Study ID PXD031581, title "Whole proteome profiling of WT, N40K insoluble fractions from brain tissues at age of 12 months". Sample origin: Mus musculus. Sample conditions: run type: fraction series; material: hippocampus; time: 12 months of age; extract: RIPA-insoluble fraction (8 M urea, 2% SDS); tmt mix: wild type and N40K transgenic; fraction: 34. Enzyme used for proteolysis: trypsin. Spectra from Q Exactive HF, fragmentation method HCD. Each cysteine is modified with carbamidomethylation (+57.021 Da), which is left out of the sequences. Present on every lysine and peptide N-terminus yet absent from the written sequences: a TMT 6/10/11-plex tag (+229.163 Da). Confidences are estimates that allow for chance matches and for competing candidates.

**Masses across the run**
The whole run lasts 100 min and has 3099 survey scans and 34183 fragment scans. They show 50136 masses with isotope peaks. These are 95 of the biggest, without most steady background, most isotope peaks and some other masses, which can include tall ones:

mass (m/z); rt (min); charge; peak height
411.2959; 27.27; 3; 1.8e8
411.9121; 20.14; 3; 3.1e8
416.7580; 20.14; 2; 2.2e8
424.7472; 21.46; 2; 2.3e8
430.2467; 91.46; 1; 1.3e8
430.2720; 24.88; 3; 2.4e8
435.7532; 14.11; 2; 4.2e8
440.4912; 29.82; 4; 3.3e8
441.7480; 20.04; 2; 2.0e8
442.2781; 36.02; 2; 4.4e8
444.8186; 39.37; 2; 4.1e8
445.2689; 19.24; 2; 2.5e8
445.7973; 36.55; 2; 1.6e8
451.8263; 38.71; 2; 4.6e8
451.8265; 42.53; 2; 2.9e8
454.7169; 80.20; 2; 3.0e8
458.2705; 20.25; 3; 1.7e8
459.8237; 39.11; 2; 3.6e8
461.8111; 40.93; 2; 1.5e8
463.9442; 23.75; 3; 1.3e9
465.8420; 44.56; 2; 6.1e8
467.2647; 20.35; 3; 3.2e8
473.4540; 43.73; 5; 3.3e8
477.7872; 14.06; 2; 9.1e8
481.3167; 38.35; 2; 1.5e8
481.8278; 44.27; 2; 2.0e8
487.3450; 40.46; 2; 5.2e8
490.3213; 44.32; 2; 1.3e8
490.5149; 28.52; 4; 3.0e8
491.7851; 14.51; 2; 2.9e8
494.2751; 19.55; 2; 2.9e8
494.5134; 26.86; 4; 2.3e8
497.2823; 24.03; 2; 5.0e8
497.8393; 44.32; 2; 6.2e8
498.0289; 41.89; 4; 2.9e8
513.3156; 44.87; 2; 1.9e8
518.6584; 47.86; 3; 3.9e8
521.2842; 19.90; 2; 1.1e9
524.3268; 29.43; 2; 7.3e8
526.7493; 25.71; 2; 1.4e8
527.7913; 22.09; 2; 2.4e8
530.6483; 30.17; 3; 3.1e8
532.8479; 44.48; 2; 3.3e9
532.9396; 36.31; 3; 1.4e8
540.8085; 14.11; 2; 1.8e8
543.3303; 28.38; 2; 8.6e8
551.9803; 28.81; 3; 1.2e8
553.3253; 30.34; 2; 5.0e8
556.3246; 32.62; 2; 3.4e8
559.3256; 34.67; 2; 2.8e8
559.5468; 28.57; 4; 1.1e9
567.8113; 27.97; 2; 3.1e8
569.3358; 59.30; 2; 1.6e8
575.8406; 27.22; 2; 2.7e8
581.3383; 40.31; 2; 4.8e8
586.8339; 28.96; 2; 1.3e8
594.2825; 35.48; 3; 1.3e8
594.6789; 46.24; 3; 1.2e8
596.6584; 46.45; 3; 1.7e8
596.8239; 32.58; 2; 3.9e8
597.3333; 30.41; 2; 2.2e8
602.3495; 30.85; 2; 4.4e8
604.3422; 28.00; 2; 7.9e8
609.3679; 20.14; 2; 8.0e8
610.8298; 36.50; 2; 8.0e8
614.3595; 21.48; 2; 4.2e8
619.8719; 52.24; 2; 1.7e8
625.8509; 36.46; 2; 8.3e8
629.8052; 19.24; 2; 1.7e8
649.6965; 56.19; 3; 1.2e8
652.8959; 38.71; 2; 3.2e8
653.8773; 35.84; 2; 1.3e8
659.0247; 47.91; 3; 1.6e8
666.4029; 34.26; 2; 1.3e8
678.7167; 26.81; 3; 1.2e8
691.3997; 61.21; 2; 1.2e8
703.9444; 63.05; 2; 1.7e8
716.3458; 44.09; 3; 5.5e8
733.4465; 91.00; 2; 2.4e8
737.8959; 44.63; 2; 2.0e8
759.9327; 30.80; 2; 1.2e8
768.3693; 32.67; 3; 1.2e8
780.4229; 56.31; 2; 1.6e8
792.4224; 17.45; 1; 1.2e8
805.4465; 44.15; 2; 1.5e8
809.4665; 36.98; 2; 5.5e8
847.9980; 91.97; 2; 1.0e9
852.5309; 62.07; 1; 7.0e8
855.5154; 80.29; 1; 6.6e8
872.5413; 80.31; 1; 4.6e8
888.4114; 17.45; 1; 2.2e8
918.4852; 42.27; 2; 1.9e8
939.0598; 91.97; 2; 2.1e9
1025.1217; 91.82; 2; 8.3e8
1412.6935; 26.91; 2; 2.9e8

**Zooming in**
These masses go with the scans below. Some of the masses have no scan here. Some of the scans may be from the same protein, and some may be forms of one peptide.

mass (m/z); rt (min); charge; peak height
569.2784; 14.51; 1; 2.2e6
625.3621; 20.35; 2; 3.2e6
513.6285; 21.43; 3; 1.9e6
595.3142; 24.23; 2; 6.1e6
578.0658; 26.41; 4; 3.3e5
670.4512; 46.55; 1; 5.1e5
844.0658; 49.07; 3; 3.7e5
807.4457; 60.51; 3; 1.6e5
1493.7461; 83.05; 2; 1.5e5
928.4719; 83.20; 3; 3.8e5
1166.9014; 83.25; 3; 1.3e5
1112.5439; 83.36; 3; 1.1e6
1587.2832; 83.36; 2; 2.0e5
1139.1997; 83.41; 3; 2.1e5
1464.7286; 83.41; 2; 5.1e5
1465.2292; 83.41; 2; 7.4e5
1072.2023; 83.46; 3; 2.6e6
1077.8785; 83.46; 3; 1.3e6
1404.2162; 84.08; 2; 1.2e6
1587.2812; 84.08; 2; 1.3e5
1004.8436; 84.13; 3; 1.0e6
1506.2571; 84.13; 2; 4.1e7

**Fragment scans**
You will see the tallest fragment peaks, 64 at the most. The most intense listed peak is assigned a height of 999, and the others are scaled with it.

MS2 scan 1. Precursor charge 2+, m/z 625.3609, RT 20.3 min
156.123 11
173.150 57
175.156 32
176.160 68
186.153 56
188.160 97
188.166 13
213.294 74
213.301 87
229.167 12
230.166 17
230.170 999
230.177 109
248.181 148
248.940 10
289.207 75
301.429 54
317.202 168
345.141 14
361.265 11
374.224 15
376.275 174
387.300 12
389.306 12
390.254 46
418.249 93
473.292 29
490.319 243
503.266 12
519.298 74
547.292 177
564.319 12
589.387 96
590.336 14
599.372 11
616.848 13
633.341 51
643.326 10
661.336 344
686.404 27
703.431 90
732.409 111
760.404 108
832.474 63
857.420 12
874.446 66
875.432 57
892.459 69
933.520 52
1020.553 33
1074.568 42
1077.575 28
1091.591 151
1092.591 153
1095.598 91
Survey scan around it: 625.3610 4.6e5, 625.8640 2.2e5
Best candidate: STENVNK (0.99)
Annotated peaks:
- intact tag, 230.170
- b4, 661.336
- y2, 490.319
- b3, 547.292
- y1, 376.275
- b1, 317.202
- a5, 732.409
- b5, 760.404
- y3, 589.387
- b2, 418.249
- y4, 703.431
- a1, 289.207
- a3, 519.298
- b6, 874.446
- y5, 832.474
- y6, 933.520
- a4, 633.341
- a2, 390.254
- y2-NH3, 473.292
- y4-NH3, 686.404
- int TEN, 345.141
- parent-NH3^2+, 616.848
- b6-NH3, 857.420
- b4-H2O, 643.326

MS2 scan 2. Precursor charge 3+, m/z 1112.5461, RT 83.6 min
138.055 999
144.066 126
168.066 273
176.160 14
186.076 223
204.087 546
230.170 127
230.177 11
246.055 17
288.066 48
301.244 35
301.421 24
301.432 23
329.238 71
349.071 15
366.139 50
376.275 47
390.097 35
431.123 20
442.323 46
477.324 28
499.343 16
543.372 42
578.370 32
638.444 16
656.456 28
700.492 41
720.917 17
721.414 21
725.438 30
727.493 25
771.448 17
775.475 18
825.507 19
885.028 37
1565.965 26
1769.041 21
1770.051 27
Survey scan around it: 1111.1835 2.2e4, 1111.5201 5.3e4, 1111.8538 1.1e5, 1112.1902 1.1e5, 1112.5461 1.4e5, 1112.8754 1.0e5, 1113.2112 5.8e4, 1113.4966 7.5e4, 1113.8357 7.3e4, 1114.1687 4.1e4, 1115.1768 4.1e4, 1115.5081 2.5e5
Best candidate: VLTLANFTTK, glycosylated (about 1769 Da of glycan, composition uncertain), taking the precursor as the M+1 isotope peak (0.90)
Annotated peaks:
- ox HexNAc fragment, 138.055
- ox HexNAc, 204.087
- ox HexNAc-2H2O, 168.066
- ox HexNAc-H2O, 186.076
- intact tag, 230.170
- ox HexNAc fragment, 144.066
- b1, 329.238
- ox HexHexNAc, 366.139
- y1, 376.275
- b2, 442.323
- b3, 543.372
- Y1^2+, 885.028
- a1, 301.244
- y3, 578.370
- y4, 725.438
- y2, 477.324
- b4, 656.456
- Y1 iso1, 1770.051
- Y0, 1565.965
- b5, 727.493
- Y1, 1769.041
- b4-H2O, 638.444

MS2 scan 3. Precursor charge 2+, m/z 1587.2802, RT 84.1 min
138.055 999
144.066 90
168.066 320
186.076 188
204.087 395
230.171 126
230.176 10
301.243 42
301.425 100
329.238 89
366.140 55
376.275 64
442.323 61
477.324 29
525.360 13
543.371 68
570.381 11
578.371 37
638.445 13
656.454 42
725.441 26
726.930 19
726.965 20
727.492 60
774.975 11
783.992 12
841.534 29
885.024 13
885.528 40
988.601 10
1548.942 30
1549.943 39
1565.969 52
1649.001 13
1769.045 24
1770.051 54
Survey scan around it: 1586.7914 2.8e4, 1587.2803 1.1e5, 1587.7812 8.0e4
Best candidate: VLTLANFTTK with an N-glycan of about 1607 Da, composition not settled, taking the precursor as the M+1 isotope peak (0.90)
Annotated peaks:
- ox HexNAc fragment, 138.055
- ox HexNAc, 204.087
- ox HexNAc-2H2O, 168.066
- ox HexNAc-H2O, 186.076
- intact tag, 230.171
- ox HexNAc fragment, 144.066
- b1, 329.238
- b3, 543.371
- y1, 376.275
- b2, 442.323
- b5, 727.492
- ox HexHexNAc, 366.140
- Y0, 1565.969
- b4, 656.454
- a1, 301.243
- y3, 578.371
- b6, 841.534
- y2, 477.324
- y4, 725.441
- Y1, 1769.045
- b4-H2O, 638.445
- Y1^2+, 885.024
- b3-H2O, 525.360
- b7, 988.601

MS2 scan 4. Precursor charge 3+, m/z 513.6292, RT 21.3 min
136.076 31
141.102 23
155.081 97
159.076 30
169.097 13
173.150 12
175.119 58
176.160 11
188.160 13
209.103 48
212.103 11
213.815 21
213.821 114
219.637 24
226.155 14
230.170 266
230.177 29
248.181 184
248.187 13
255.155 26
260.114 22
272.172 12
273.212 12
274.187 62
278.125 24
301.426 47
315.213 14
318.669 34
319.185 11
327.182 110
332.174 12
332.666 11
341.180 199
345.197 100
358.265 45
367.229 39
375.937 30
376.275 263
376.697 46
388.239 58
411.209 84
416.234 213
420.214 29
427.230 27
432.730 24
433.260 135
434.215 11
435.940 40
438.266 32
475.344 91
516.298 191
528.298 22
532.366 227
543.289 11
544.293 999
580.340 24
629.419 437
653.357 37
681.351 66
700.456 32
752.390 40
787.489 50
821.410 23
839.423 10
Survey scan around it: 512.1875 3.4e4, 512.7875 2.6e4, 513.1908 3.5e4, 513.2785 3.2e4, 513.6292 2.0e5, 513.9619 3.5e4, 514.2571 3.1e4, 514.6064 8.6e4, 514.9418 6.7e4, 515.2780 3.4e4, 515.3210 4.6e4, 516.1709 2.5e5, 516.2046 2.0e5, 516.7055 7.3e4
Best candidate: DAQHASAPGVK (0.99)
Annotated peaks:
- b3, 544.293
- y4, 629.419
- intact tag, 230.170
- y1, 376.275
- y3, 532.366
- b2, 416.234
- b4^2+, 341.180
- a3, 516.298
- b1, 345.197
- int PG, 155.081
- y2, 475.344
- b6-H2O^2+, 411.209
- b4, 681.351
- a2, 388.239
- y6, 787.489
- int HA, 209.103
- b5^2+, 376.697
- y1-H2O, 358.265
- b5, 752.390
- a4, 653.357
- y5, 700.456
- int AS, 159.076
- b6^2+, 420.214
- b6-H2O, 821.410
- int AP-CO, 141.102
- y4^2+, 315.213
- int AP, 169.097
- b4-H2O^2+, 332.174
- b4-NH3^2+, 332.666
- b6, 839.423

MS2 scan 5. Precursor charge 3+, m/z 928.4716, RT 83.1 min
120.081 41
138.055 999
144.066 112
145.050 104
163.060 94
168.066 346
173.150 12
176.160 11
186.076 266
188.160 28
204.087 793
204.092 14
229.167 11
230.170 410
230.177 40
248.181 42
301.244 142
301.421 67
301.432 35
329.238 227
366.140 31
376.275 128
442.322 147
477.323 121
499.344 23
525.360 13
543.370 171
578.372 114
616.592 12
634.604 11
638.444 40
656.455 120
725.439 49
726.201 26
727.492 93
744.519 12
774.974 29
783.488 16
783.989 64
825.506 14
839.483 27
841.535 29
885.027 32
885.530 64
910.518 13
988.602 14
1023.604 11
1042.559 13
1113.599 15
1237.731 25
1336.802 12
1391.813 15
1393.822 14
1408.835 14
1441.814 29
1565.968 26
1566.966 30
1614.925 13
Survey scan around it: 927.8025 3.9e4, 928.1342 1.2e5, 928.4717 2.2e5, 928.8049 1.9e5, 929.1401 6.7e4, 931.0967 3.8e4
Best candidate: VLTLAN(HexNAc2Hex5)FTTK selected as M+1 (0.90)
Annotated peaks:
- ox HexNAc fragment, 138.055
- ox HexNAc, 204.087
- intact tag, 230.170
- ox HexNAc-2H2O, 168.066
- ox HexNAc-H2O, 186.076
- b1, 329.238
- b3, 543.370
- b2, 442.322
- a1, 301.244
- y1, 376.275
- y2, 477.323
- b4, 656.455
- y3, 578.372
- ox HexNAc fragment, 144.066
- b5, 727.492
- Y0^2+ iso1, 783.989
- Y1^2+ iso1, 885.530
- y4, 725.439
- Imm-F, 120.081
- b4-H2O, 638.444
- Y1^2+, 885.027
- ox HexHexNAc, 366.140
- Y0 iso1, 1566.966
- b6, 841.535
- y5, 839.483
- Y0, 1565.968
- y9, 1237.731
- Y0^2+, 783.488
- b7, 988.602
- b3-H2O, 525.360
- y6, 910.518
- y7, 1023.604

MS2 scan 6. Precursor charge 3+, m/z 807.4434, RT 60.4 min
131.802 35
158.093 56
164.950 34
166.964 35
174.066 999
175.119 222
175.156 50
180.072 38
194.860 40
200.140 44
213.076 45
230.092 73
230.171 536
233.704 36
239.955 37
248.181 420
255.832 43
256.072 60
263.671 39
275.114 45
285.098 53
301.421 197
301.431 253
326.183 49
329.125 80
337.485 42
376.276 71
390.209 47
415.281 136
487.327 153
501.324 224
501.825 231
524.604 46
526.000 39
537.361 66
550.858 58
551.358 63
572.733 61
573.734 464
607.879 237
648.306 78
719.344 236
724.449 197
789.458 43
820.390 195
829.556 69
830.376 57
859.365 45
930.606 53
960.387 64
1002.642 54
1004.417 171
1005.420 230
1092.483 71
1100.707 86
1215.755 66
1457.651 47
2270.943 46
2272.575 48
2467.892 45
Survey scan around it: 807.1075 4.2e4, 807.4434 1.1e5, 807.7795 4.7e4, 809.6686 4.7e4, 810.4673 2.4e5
Best candidate: not identified

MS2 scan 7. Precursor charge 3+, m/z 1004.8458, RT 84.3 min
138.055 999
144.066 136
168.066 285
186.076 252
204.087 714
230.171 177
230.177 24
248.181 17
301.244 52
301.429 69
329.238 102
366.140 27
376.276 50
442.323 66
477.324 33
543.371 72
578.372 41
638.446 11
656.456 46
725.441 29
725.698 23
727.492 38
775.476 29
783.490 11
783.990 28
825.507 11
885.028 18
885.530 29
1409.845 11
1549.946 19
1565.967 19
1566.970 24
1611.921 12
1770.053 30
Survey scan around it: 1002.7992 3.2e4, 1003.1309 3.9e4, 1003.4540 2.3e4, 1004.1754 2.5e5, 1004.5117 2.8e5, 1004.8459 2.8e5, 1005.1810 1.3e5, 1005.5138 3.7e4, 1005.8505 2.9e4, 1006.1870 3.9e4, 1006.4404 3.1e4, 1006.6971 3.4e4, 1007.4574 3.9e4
Best candidate: VLTLANFTTK carrying about 1445 Da of N-glycan of unsettled composition, taking the precursor as the M+2 isotope peak (0.90)
Annotated peaks:
- ox HexNAc fragment, 138.055
- ox HexNAc, 204.087
- ox HexNAc-2H2O, 168.066
- ox HexNAc-H2O, 186.076
- intact tag, 230.171
- ox HexNAc fragment, 144.066
- b1, 329.238
- b3, 543.371
- b2, 442.323
- a1, 301.244
- y1, 376.276
- b4, 656.456
- y3, 578.372
- b5, 727.492
- y2, 477.324
- y4, 725.441
- Y1^2+ iso1, 885.530
- ox HexHexNAc, 366.140
- Y0 iso1, 1566.970
- Y0, 1565.967
- Y1^2+, 885.028
- b4-H2O, 638.446
- Y0^2+, 783.490

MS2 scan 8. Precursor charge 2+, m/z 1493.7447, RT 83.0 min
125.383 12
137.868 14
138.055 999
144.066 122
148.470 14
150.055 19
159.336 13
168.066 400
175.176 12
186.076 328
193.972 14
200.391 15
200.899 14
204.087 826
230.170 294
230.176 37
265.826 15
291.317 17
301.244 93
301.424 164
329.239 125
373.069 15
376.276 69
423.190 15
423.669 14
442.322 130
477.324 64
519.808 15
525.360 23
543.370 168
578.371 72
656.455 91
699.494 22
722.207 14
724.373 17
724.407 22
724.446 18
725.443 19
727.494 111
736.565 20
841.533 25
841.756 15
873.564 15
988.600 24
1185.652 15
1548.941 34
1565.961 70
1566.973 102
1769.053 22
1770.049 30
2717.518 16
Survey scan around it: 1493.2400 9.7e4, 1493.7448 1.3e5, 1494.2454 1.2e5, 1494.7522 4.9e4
Best candidate: VLTLAN(HexNAc3Hex5)FTTK selected as M+1 (0.90)
Annotated peaks:
- ox HexNAc fragment, 138.055
- ox HexNAc, 204.087
- ox HexNAc-2H2O, 168.066
- ox HexNAc-H2O, 186.076
- intact tag, 230.170
- b3, 543.370
- b2, 442.322
- b1, 329.239
- ox HexNAc fragment, 144.066
- b5, 727.494
- Y0 iso1, 1566.973
- a1, 301.244
- b4, 656.455
- y3, 578.371
- Y0, 1565.961
- y1, 376.276
- y2, 477.324
- Y1 iso1, 1770.049
- b6, 841.533
- b7, 988.600
- b3-H2O, 525.360
- a5, 699.494
- Y1, 1769.053
- y4, 725.443

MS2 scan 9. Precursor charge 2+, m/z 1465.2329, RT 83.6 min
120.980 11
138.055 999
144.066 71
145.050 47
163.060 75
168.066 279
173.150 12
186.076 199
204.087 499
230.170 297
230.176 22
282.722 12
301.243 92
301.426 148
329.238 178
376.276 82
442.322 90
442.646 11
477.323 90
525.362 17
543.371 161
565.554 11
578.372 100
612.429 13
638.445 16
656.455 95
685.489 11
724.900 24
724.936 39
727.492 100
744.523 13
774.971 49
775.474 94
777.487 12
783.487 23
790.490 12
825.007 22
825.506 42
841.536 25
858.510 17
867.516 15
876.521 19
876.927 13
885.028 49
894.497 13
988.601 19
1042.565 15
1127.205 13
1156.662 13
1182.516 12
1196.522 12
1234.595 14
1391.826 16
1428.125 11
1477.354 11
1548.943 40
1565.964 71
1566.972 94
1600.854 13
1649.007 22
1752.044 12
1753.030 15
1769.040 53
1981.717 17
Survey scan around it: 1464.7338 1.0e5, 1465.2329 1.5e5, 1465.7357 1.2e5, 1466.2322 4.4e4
Best candidate: VLTLANFTTK, glycosylated (about 1362 Da of glycan, composition uncertain), taking the precursor as the M+1 isotope peak (0.90)
Annotated peaks:
- ox HexNAc fragment, 138.055
- ox HexNAc, 204.087
- intact tag, 230.170
- ox HexNAc-2H2O, 168.066
- ox HexNAc-H2O, 186.076
- b1, 329.238
- b3, 543.371
- y3, 578.372
- b5, 727.492
- b4, 656.455
- Y0 iso1, 1566.972
- a1, 301.243
- b2, 442.322
- y2, 477.323
- y1, 376.276
- ox HexNAc fragment, 144.066
- Y0, 1565.964
- Y1, 1769.040
- Y1^2+, 885.028
- b6, 841.536
- Y0^2+, 783.487
- b7, 988.601
- b3-H2O, 525.362
- b4-H2O, 638.445

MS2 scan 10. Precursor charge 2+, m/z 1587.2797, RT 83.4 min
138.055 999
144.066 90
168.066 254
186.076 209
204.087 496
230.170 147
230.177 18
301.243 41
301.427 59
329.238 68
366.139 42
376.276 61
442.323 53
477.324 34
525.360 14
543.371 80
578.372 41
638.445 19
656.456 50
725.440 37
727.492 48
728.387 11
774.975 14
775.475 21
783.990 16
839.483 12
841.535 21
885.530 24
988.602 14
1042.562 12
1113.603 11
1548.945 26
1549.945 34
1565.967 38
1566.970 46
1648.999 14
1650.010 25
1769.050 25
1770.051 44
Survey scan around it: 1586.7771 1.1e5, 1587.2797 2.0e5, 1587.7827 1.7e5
Best candidate: VLTLANFTTK with an N-glycan of about 1607 Da, composition not settled, taking the precursor as the M+1 isotope peak (0.90)
Annotated peaks:
- ox HexNAc fragment, 138.055
- ox HexNAc, 204.087
- ox HexNAc-2H2O, 168.066
- ox HexNAc-H2O, 186.076
- intact tag, 230.170
- ox HexNAc fragment, 144.066
- b3, 543.371
- b1, 329.238
- y1, 376.276
- b2, 442.323
- b4, 656.456
- b5, 727.492
- Y0 iso1, 1566.970
- Y1 iso1, 1770.051
- ox HexHexNAc, 366.139
- y3, 578.372
- a1, 301.243
- Y0, 1565.967
- y4, 725.440
- y2, 477.324
- Y1, 1769.050
- b6, 841.535
- b4-H2O, 638.445
- b3-H2O, 525.360
- b7, 988.602
- y5, 839.483

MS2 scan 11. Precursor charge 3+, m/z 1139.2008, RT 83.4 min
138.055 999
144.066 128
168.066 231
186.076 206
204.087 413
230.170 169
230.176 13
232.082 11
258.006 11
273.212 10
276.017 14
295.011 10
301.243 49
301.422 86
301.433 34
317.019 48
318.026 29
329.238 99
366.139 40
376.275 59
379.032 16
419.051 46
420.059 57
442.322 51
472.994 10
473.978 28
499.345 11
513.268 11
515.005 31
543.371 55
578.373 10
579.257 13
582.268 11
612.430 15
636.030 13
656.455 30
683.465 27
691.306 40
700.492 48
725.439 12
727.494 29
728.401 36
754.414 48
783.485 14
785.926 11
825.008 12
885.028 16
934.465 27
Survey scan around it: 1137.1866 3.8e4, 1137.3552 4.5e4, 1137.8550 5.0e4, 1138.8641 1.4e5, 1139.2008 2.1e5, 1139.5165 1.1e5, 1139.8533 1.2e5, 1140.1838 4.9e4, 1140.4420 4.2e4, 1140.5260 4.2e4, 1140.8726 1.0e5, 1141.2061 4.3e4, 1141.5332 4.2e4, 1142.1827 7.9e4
Best candidate: VLTLANFTTK, glycosylated (about 1849 Da of glycan, composition uncertain), taking the precursor as the M+1 isotope peak (0.90)
Annotated peaks:
- ox HexNAc fragment, 138.055
- ox HexNAc, 204.087
- ox HexNAc-2H2O, 168.066
- ox HexNAc-H2O, 186.076
- intact tag, 230.170
- ox HexNAc fragment, 144.066
- b1, 329.238
- y1, 376.275
- b3, 543.371
- b2, 442.322
- a1, 301.243
- ox HexHexNAc, 366.139
- b4, 656.455
- b5, 727.494
- Y1^2+, 885.028
- Y0^2+, 783.485
- y4, 725.439
- y3, 578.373

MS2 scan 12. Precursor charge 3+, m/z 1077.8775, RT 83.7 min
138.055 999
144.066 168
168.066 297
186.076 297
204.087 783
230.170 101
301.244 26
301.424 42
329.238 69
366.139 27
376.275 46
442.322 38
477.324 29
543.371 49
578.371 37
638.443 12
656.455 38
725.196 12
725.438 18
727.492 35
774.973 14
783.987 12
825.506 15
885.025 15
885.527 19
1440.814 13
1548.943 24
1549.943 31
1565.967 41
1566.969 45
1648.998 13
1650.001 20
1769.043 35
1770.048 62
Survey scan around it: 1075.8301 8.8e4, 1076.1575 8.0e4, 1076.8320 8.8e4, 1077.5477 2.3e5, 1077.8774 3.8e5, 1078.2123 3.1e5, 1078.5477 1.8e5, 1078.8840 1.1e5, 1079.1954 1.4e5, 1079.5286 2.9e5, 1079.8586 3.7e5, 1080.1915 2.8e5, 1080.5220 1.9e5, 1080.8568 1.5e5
Best candidate: VLTLANFTTK carrying about 1664 Da of N-glycan of unsettled composition, taking the precursor as the M+2 isotope peak (0.90)
Annotated peaks:
- ox HexNAc fragment, 138.055
- ox HexNAc, 204.087
- ox HexNAc-2H2O, 168.066
- ox HexNAc-H2O, 186.076
- ox HexNAc fragment, 144.066
- intact tag, 230.170
- b1, 329.238
- Y1 iso1, 1770.048
- b3, 543.371
- y1, 376.275
- Y0 iso1, 1566.969
- Y0, 1565.967
- b2, 442.322
- b4, 656.455
- y3, 578.371
- Y1, 1769.043
- b5, 727.492
- y2, 477.324
- ox HexHexNAc, 366.139
- a1, 301.244
- Y1^2+ iso1, 885.527
- y4, 725.438
- Y1^2+, 885.025
- b4-H2O, 638.443

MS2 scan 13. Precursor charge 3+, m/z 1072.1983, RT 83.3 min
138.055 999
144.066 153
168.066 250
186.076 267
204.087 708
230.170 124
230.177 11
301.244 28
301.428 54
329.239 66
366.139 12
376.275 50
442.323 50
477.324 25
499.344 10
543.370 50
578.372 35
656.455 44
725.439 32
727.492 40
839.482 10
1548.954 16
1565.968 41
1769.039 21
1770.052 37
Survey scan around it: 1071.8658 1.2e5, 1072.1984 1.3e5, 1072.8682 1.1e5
Best candidate: VLTLANFTTK with an N-glycan of about 1648 Da, composition not settled, taking the precursor as the M+1 isotope peak (0.90)
Annotated peaks:
- ox HexNAc fragment, 138.055
- ox HexNAc, 204.087
- ox HexNAc-H2O, 186.076
- ox HexNAc-2H2O, 168.066
- ox HexNAc fragment, 144.066
- intact tag, 230.170
- b1, 329.239
- y1, 376.275
- b3, 543.370
- b2, 442.323
- b4, 656.455
- Y0, 1565.968
- b5, 727.492
- Y1 iso1, 1770.052
- y3, 578.372
- y4, 725.439
- a1, 301.244
- y2, 477.324
- Y1, 1769.039
- ox HexHexNAc, 366.139
- y5, 839.482

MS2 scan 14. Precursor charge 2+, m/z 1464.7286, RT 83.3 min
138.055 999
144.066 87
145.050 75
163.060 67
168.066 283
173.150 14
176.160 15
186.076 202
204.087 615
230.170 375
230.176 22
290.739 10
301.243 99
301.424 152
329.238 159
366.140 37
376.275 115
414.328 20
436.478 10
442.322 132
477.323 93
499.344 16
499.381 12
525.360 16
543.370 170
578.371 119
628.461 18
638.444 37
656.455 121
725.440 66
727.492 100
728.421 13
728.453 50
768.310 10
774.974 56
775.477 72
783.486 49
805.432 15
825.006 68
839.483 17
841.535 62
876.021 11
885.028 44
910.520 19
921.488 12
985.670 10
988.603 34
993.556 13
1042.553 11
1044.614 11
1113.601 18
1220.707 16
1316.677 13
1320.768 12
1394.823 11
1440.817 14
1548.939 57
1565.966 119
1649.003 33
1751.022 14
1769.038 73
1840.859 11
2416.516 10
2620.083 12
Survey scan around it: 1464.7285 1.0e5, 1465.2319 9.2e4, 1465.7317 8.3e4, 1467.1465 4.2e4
Best candidate: VLTLANFTTK, glycosylated (about 1362 Da of glycan, composition uncertain) (0.90)
Annotated peaks:
- ox HexNAc fragment, 138.055
- ox HexNAc, 204.087
- intact tag, 230.170
- ox HexNAc-2H2O, 168.066
- ox HexNAc-H2O, 186.076
- b3, 543.370
- b1, 329.238
- b2, 442.322
- b4, 656.455
- Y0, 1565.966
- y3, 578.371
- y1, 376.275
- b5, 727.492
- a1, 301.243
- y2, 477.323
- ox HexNAc fragment, 144.066
- Y1, 1769.038
- y4, 725.440
- b6, 841.535
- Y0^2+, 783.486
- Y1^2+, 885.028
- b4-H2O, 638.444
- ox HexHexNAc, 366.140
- b7, 988.603
- a2, 414.328
- y6, 910.520
- a4, 628.461
- y5, 839.483
- b3-H2O, 525.360
- y9-NH3, 1220.707

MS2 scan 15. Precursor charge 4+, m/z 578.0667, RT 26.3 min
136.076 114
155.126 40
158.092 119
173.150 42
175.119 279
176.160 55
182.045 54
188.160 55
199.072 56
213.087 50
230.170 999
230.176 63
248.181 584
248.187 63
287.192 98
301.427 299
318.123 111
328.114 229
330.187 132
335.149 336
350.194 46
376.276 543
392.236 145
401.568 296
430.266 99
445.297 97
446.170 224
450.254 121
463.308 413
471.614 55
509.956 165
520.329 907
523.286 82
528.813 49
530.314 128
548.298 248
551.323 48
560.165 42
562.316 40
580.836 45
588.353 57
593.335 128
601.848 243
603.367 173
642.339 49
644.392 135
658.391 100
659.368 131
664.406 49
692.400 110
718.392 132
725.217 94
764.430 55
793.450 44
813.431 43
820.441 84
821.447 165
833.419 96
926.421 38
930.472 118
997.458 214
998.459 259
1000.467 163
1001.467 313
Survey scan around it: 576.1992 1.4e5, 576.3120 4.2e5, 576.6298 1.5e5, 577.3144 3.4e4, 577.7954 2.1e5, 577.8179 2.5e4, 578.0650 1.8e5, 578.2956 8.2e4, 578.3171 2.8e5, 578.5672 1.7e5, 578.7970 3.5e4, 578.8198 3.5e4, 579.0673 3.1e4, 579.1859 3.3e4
Best candidate: TRGDKGEIPDDM(ox)GSK (0.99)
Annotated peaks:
- intact tag, 230.170
- y3, 520.329
- y1, 376.276
- y2, 463.308
- b7^3+, 401.568
- b11^3+, 548.298
- b7^2+, 601.848
- int PDD, 328.114
- y4-CH4SO, 603.367
- b10^3+, 509.956
- y5-CH4SO, 718.392
- b4^2+, 330.187
- b4, 659.368
- int GDK, 530.314
- b7-NH3^2+, 593.335
- y7-CH4SO, 930.472
- b8^2+, 658.391
- y2-H2O, 445.297
- y6-CH4SO, 833.419
- b9^3+, 471.614
- b10^2+, 764.430
- b6-NH3^2+, 528.813
- b4-NH3, 642.339
- b11-NH3^2+, 813.431

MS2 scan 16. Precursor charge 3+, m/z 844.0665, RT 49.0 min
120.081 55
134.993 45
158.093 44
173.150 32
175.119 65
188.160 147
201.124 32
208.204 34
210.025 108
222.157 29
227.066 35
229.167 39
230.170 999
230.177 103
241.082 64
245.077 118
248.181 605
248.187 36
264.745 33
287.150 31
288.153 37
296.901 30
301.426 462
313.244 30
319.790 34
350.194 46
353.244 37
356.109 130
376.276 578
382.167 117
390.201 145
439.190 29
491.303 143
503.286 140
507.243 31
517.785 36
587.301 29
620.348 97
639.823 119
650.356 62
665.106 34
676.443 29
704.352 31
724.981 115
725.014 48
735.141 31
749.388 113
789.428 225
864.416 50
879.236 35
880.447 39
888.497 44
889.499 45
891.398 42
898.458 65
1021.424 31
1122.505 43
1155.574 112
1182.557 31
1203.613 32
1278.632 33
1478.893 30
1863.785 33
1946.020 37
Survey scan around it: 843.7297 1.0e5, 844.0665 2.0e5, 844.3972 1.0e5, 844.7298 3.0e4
Best candidate: CLFRVEEDEEEDEEDK selected as M+1 (0.99)
Annotated peaks:
- intact tag, 230.170
- y1, 376.276
- b4-NH3, 789.428
- b1, 390.201
- y2, 491.303
- b2, 503.286
- b8^2+, 639.823
- y4, 749.388
- y3, 620.348
- b3, 650.356
- Imm-F, 120.081
- y5, 864.416
- b5-NH3 iso1, 889.499
- b5-NH3, 888.497
- y7, 1122.505
- b6^2+, 517.785
- b8, 1278.632
- b9^2+, 704.352

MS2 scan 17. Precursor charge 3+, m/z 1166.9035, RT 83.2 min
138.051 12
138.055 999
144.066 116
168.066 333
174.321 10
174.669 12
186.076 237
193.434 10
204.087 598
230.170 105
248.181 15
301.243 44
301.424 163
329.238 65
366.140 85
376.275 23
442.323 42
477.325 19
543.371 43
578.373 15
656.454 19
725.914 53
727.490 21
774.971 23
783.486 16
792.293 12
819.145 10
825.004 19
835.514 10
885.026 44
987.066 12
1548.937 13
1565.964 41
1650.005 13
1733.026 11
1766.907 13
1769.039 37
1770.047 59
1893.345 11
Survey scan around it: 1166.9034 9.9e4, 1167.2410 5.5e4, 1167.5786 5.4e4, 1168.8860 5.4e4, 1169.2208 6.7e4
Best candidate: VLTLANFTTK plus an N-glycan near 1931 Da; its composition is open, taking the precursor as the M+2 isotope peak (0.90)
Annotated peaks:
- ox HexNAc fragment, 138.055
- ox HexNAc, 204.087
- ox HexNAc-2H2O, 168.066
- ox HexNAc-H2O, 186.076
- ox HexNAc fragment, 144.066
- intact tag, 230.170
- ox HexHexNAc, 366.140
- b1, 329.238
- Y1 iso1, 1770.047
- a1, 301.243
- Y1^2+, 885.026
- b3, 543.371
- b2, 442.323
- Y0, 1565.964
- Y1, 1769.039
- y1, 376.275
- b5, 727.490
- b4, 656.454
- y2, 477.325
- Y0^2+, 783.486
- y3, 578.373

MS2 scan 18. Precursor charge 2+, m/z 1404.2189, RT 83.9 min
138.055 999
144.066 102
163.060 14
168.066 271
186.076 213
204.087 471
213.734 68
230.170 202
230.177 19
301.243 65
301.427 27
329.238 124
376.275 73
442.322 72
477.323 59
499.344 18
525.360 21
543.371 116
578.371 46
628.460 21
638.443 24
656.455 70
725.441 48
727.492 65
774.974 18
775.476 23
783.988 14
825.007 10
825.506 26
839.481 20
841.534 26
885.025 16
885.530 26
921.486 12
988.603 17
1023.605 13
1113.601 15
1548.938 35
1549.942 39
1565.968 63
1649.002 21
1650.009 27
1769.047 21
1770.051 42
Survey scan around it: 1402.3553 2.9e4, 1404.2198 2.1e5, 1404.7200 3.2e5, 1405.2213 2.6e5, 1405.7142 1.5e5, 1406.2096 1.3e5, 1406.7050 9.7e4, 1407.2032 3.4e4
Best candidate: VLTLANFTTK carrying about 1241 Da of N-glycan of unsettled composition (0.90)
Annotated peaks:
- ox HexNAc fragment, 138.055
- ox HexNAc, 204.087
- ox HexNAc-2H2O, 168.066
- ox HexNAc-H2O, 186.076
- intact tag, 230.170
- b1, 329.238
- b3, 543.371
- ox HexNAc fragment, 144.066
- y1, 376.275
- b2, 442.322
- b4, 656.455
- b5, 727.492
- a1, 301.243
- Y0, 1565.968
- y2, 477.323
- y4, 725.441
- y3, 578.371
- Y1 iso1, 1770.051
- b6, 841.534
- Y1^2+ iso1, 885.530
- b4-H2O, 638.443
- b3-H2O, 525.360
- Y1, 1769.047
- a4, 628.460
- y5, 839.481
- b7, 988.603
- Y1^2+, 885.025
- y7, 1023.605

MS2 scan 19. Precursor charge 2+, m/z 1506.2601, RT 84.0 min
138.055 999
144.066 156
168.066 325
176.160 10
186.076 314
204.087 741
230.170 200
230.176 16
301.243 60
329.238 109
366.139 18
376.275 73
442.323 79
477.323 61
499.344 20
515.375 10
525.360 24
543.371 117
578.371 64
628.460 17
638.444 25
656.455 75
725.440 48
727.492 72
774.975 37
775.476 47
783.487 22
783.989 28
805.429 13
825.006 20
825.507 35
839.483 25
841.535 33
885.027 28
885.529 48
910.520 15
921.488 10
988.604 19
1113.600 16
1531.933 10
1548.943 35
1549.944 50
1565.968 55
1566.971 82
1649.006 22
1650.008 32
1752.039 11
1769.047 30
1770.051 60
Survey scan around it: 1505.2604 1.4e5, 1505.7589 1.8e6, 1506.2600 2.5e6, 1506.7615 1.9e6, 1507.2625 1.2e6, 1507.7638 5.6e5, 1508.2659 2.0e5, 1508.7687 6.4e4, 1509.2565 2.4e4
Best candidate: VLTLANFTTK, glycosylated (about 1445 Da of glycan, composition uncertain), taking the precursor as the M+1 isotope peak (0.90)
Annotated peaks:
- ox HexNAc fragment, 138.055
- ox HexNAc, 204.087
- ox HexNAc-2H2O, 168.066
- ox HexNAc-H2O, 186.076
- intact tag, 230.170
- ox HexNAc fragment, 144.066
- b3, 543.371
- b1, 329.238
- Y0 iso1, 1566.971
- b2, 442.323
- b4, 656.455
- y1, 376.275
- b5, 727.492
- y3, 578.371
- y2, 477.323
- a1, 301.243
- Y1 iso1, 1770.051
- Y0, 1565.968
- y4, 725.440
- Y1^2+ iso1, 885.529
- b6, 841.535
- Y1, 1769.047
- Y0^2+ iso1, 783.989
- Y1^2+, 885.027
- b4-H2O, 638.444
- y5, 839.483
- b3-H2O, 525.360
- Y0^2+, 783.487
- b7, 988.604
- ox HexHexNAc, 366.139
- a4, 628.460
- y6, 910.520
- a3, 515.375

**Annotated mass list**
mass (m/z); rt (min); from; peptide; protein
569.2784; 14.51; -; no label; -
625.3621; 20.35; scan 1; STENVNK; Arhgap12
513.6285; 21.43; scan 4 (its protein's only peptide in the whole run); DAQHASAPGVK; Rbm28 (rests on one peptide)
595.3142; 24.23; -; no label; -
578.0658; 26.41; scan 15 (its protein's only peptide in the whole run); TRGDKGEIPDDM(ox)GSK; Dlg1 (rests on one peptide)
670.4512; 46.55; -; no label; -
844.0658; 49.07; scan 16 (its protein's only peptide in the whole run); CLFRVEEDEEEDEEDK selected as M+1; Snrk (rests on one peptide)
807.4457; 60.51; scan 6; no label; -
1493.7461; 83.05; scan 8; VLTLAN(HexNAc3Hex5)FTTK selected as M+1; Thy1
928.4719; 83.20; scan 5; VLTLAN(HexNAc2Hex5)FTTK selected as M+1; Thy1
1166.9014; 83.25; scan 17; VLTLANFTTK, glycosylated (about 1931 Da of glycan, composition uncertain), taking the precursor as the M+2 isotope peak; Thy1
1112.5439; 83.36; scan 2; VLTLANFTTK with an N-glycan of about 1769 Da, composition not settled, taking the precursor as the M+1 isotope peak; Thy1
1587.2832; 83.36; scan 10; VLTLANFTTK carrying about 1607 Da of N-glycan of unsettled composition, taking the precursor as the M+1 isotope peak; Thy1
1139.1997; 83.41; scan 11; VLTLANFTTK with an N-glycan of about 1849 Da, composition not settled, taking the precursor as the M+1 isotope peak; Thy1
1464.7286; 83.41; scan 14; VLTLANFTTK with an N-glycan of about 1362 Da, composition not settled; Thy1
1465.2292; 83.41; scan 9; VLTLANFTTK, glycosylated (about 1362 Da of glycan, composition uncertain), taking the precursor as the M+1 isotope peak; Thy1
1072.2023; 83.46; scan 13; VLTLANFTTK, glycosylated (about 1648 Da of glycan, composition uncertain), taking the precursor as the M+1 isotope peak; Thy1
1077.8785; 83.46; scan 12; VLTLANFTTK plus an N-glycan near 1664 Da; its composition is open, taking the precursor as the M+2 isotope peak; Thy1
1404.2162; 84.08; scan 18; VLTLANFTTK with an N-glycan of about 1241 Da, composition not settled; Thy1
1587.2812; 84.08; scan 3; VLTLANFTTK plus an N-glycan near 1607 Da; its composition is open, taking the precursor as the M+1 isotope peak; Thy1
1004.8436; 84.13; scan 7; VLTLANFTTK plus an N-glycan near 1445 Da; its composition is open, taking the precursor as the M+2 isotope peak; Thy1
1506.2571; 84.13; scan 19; VLTLANFTTK plus an N-glycan near 1445 Da; its composition is open, taking the precursor as the M+1 isotope peak; Thy1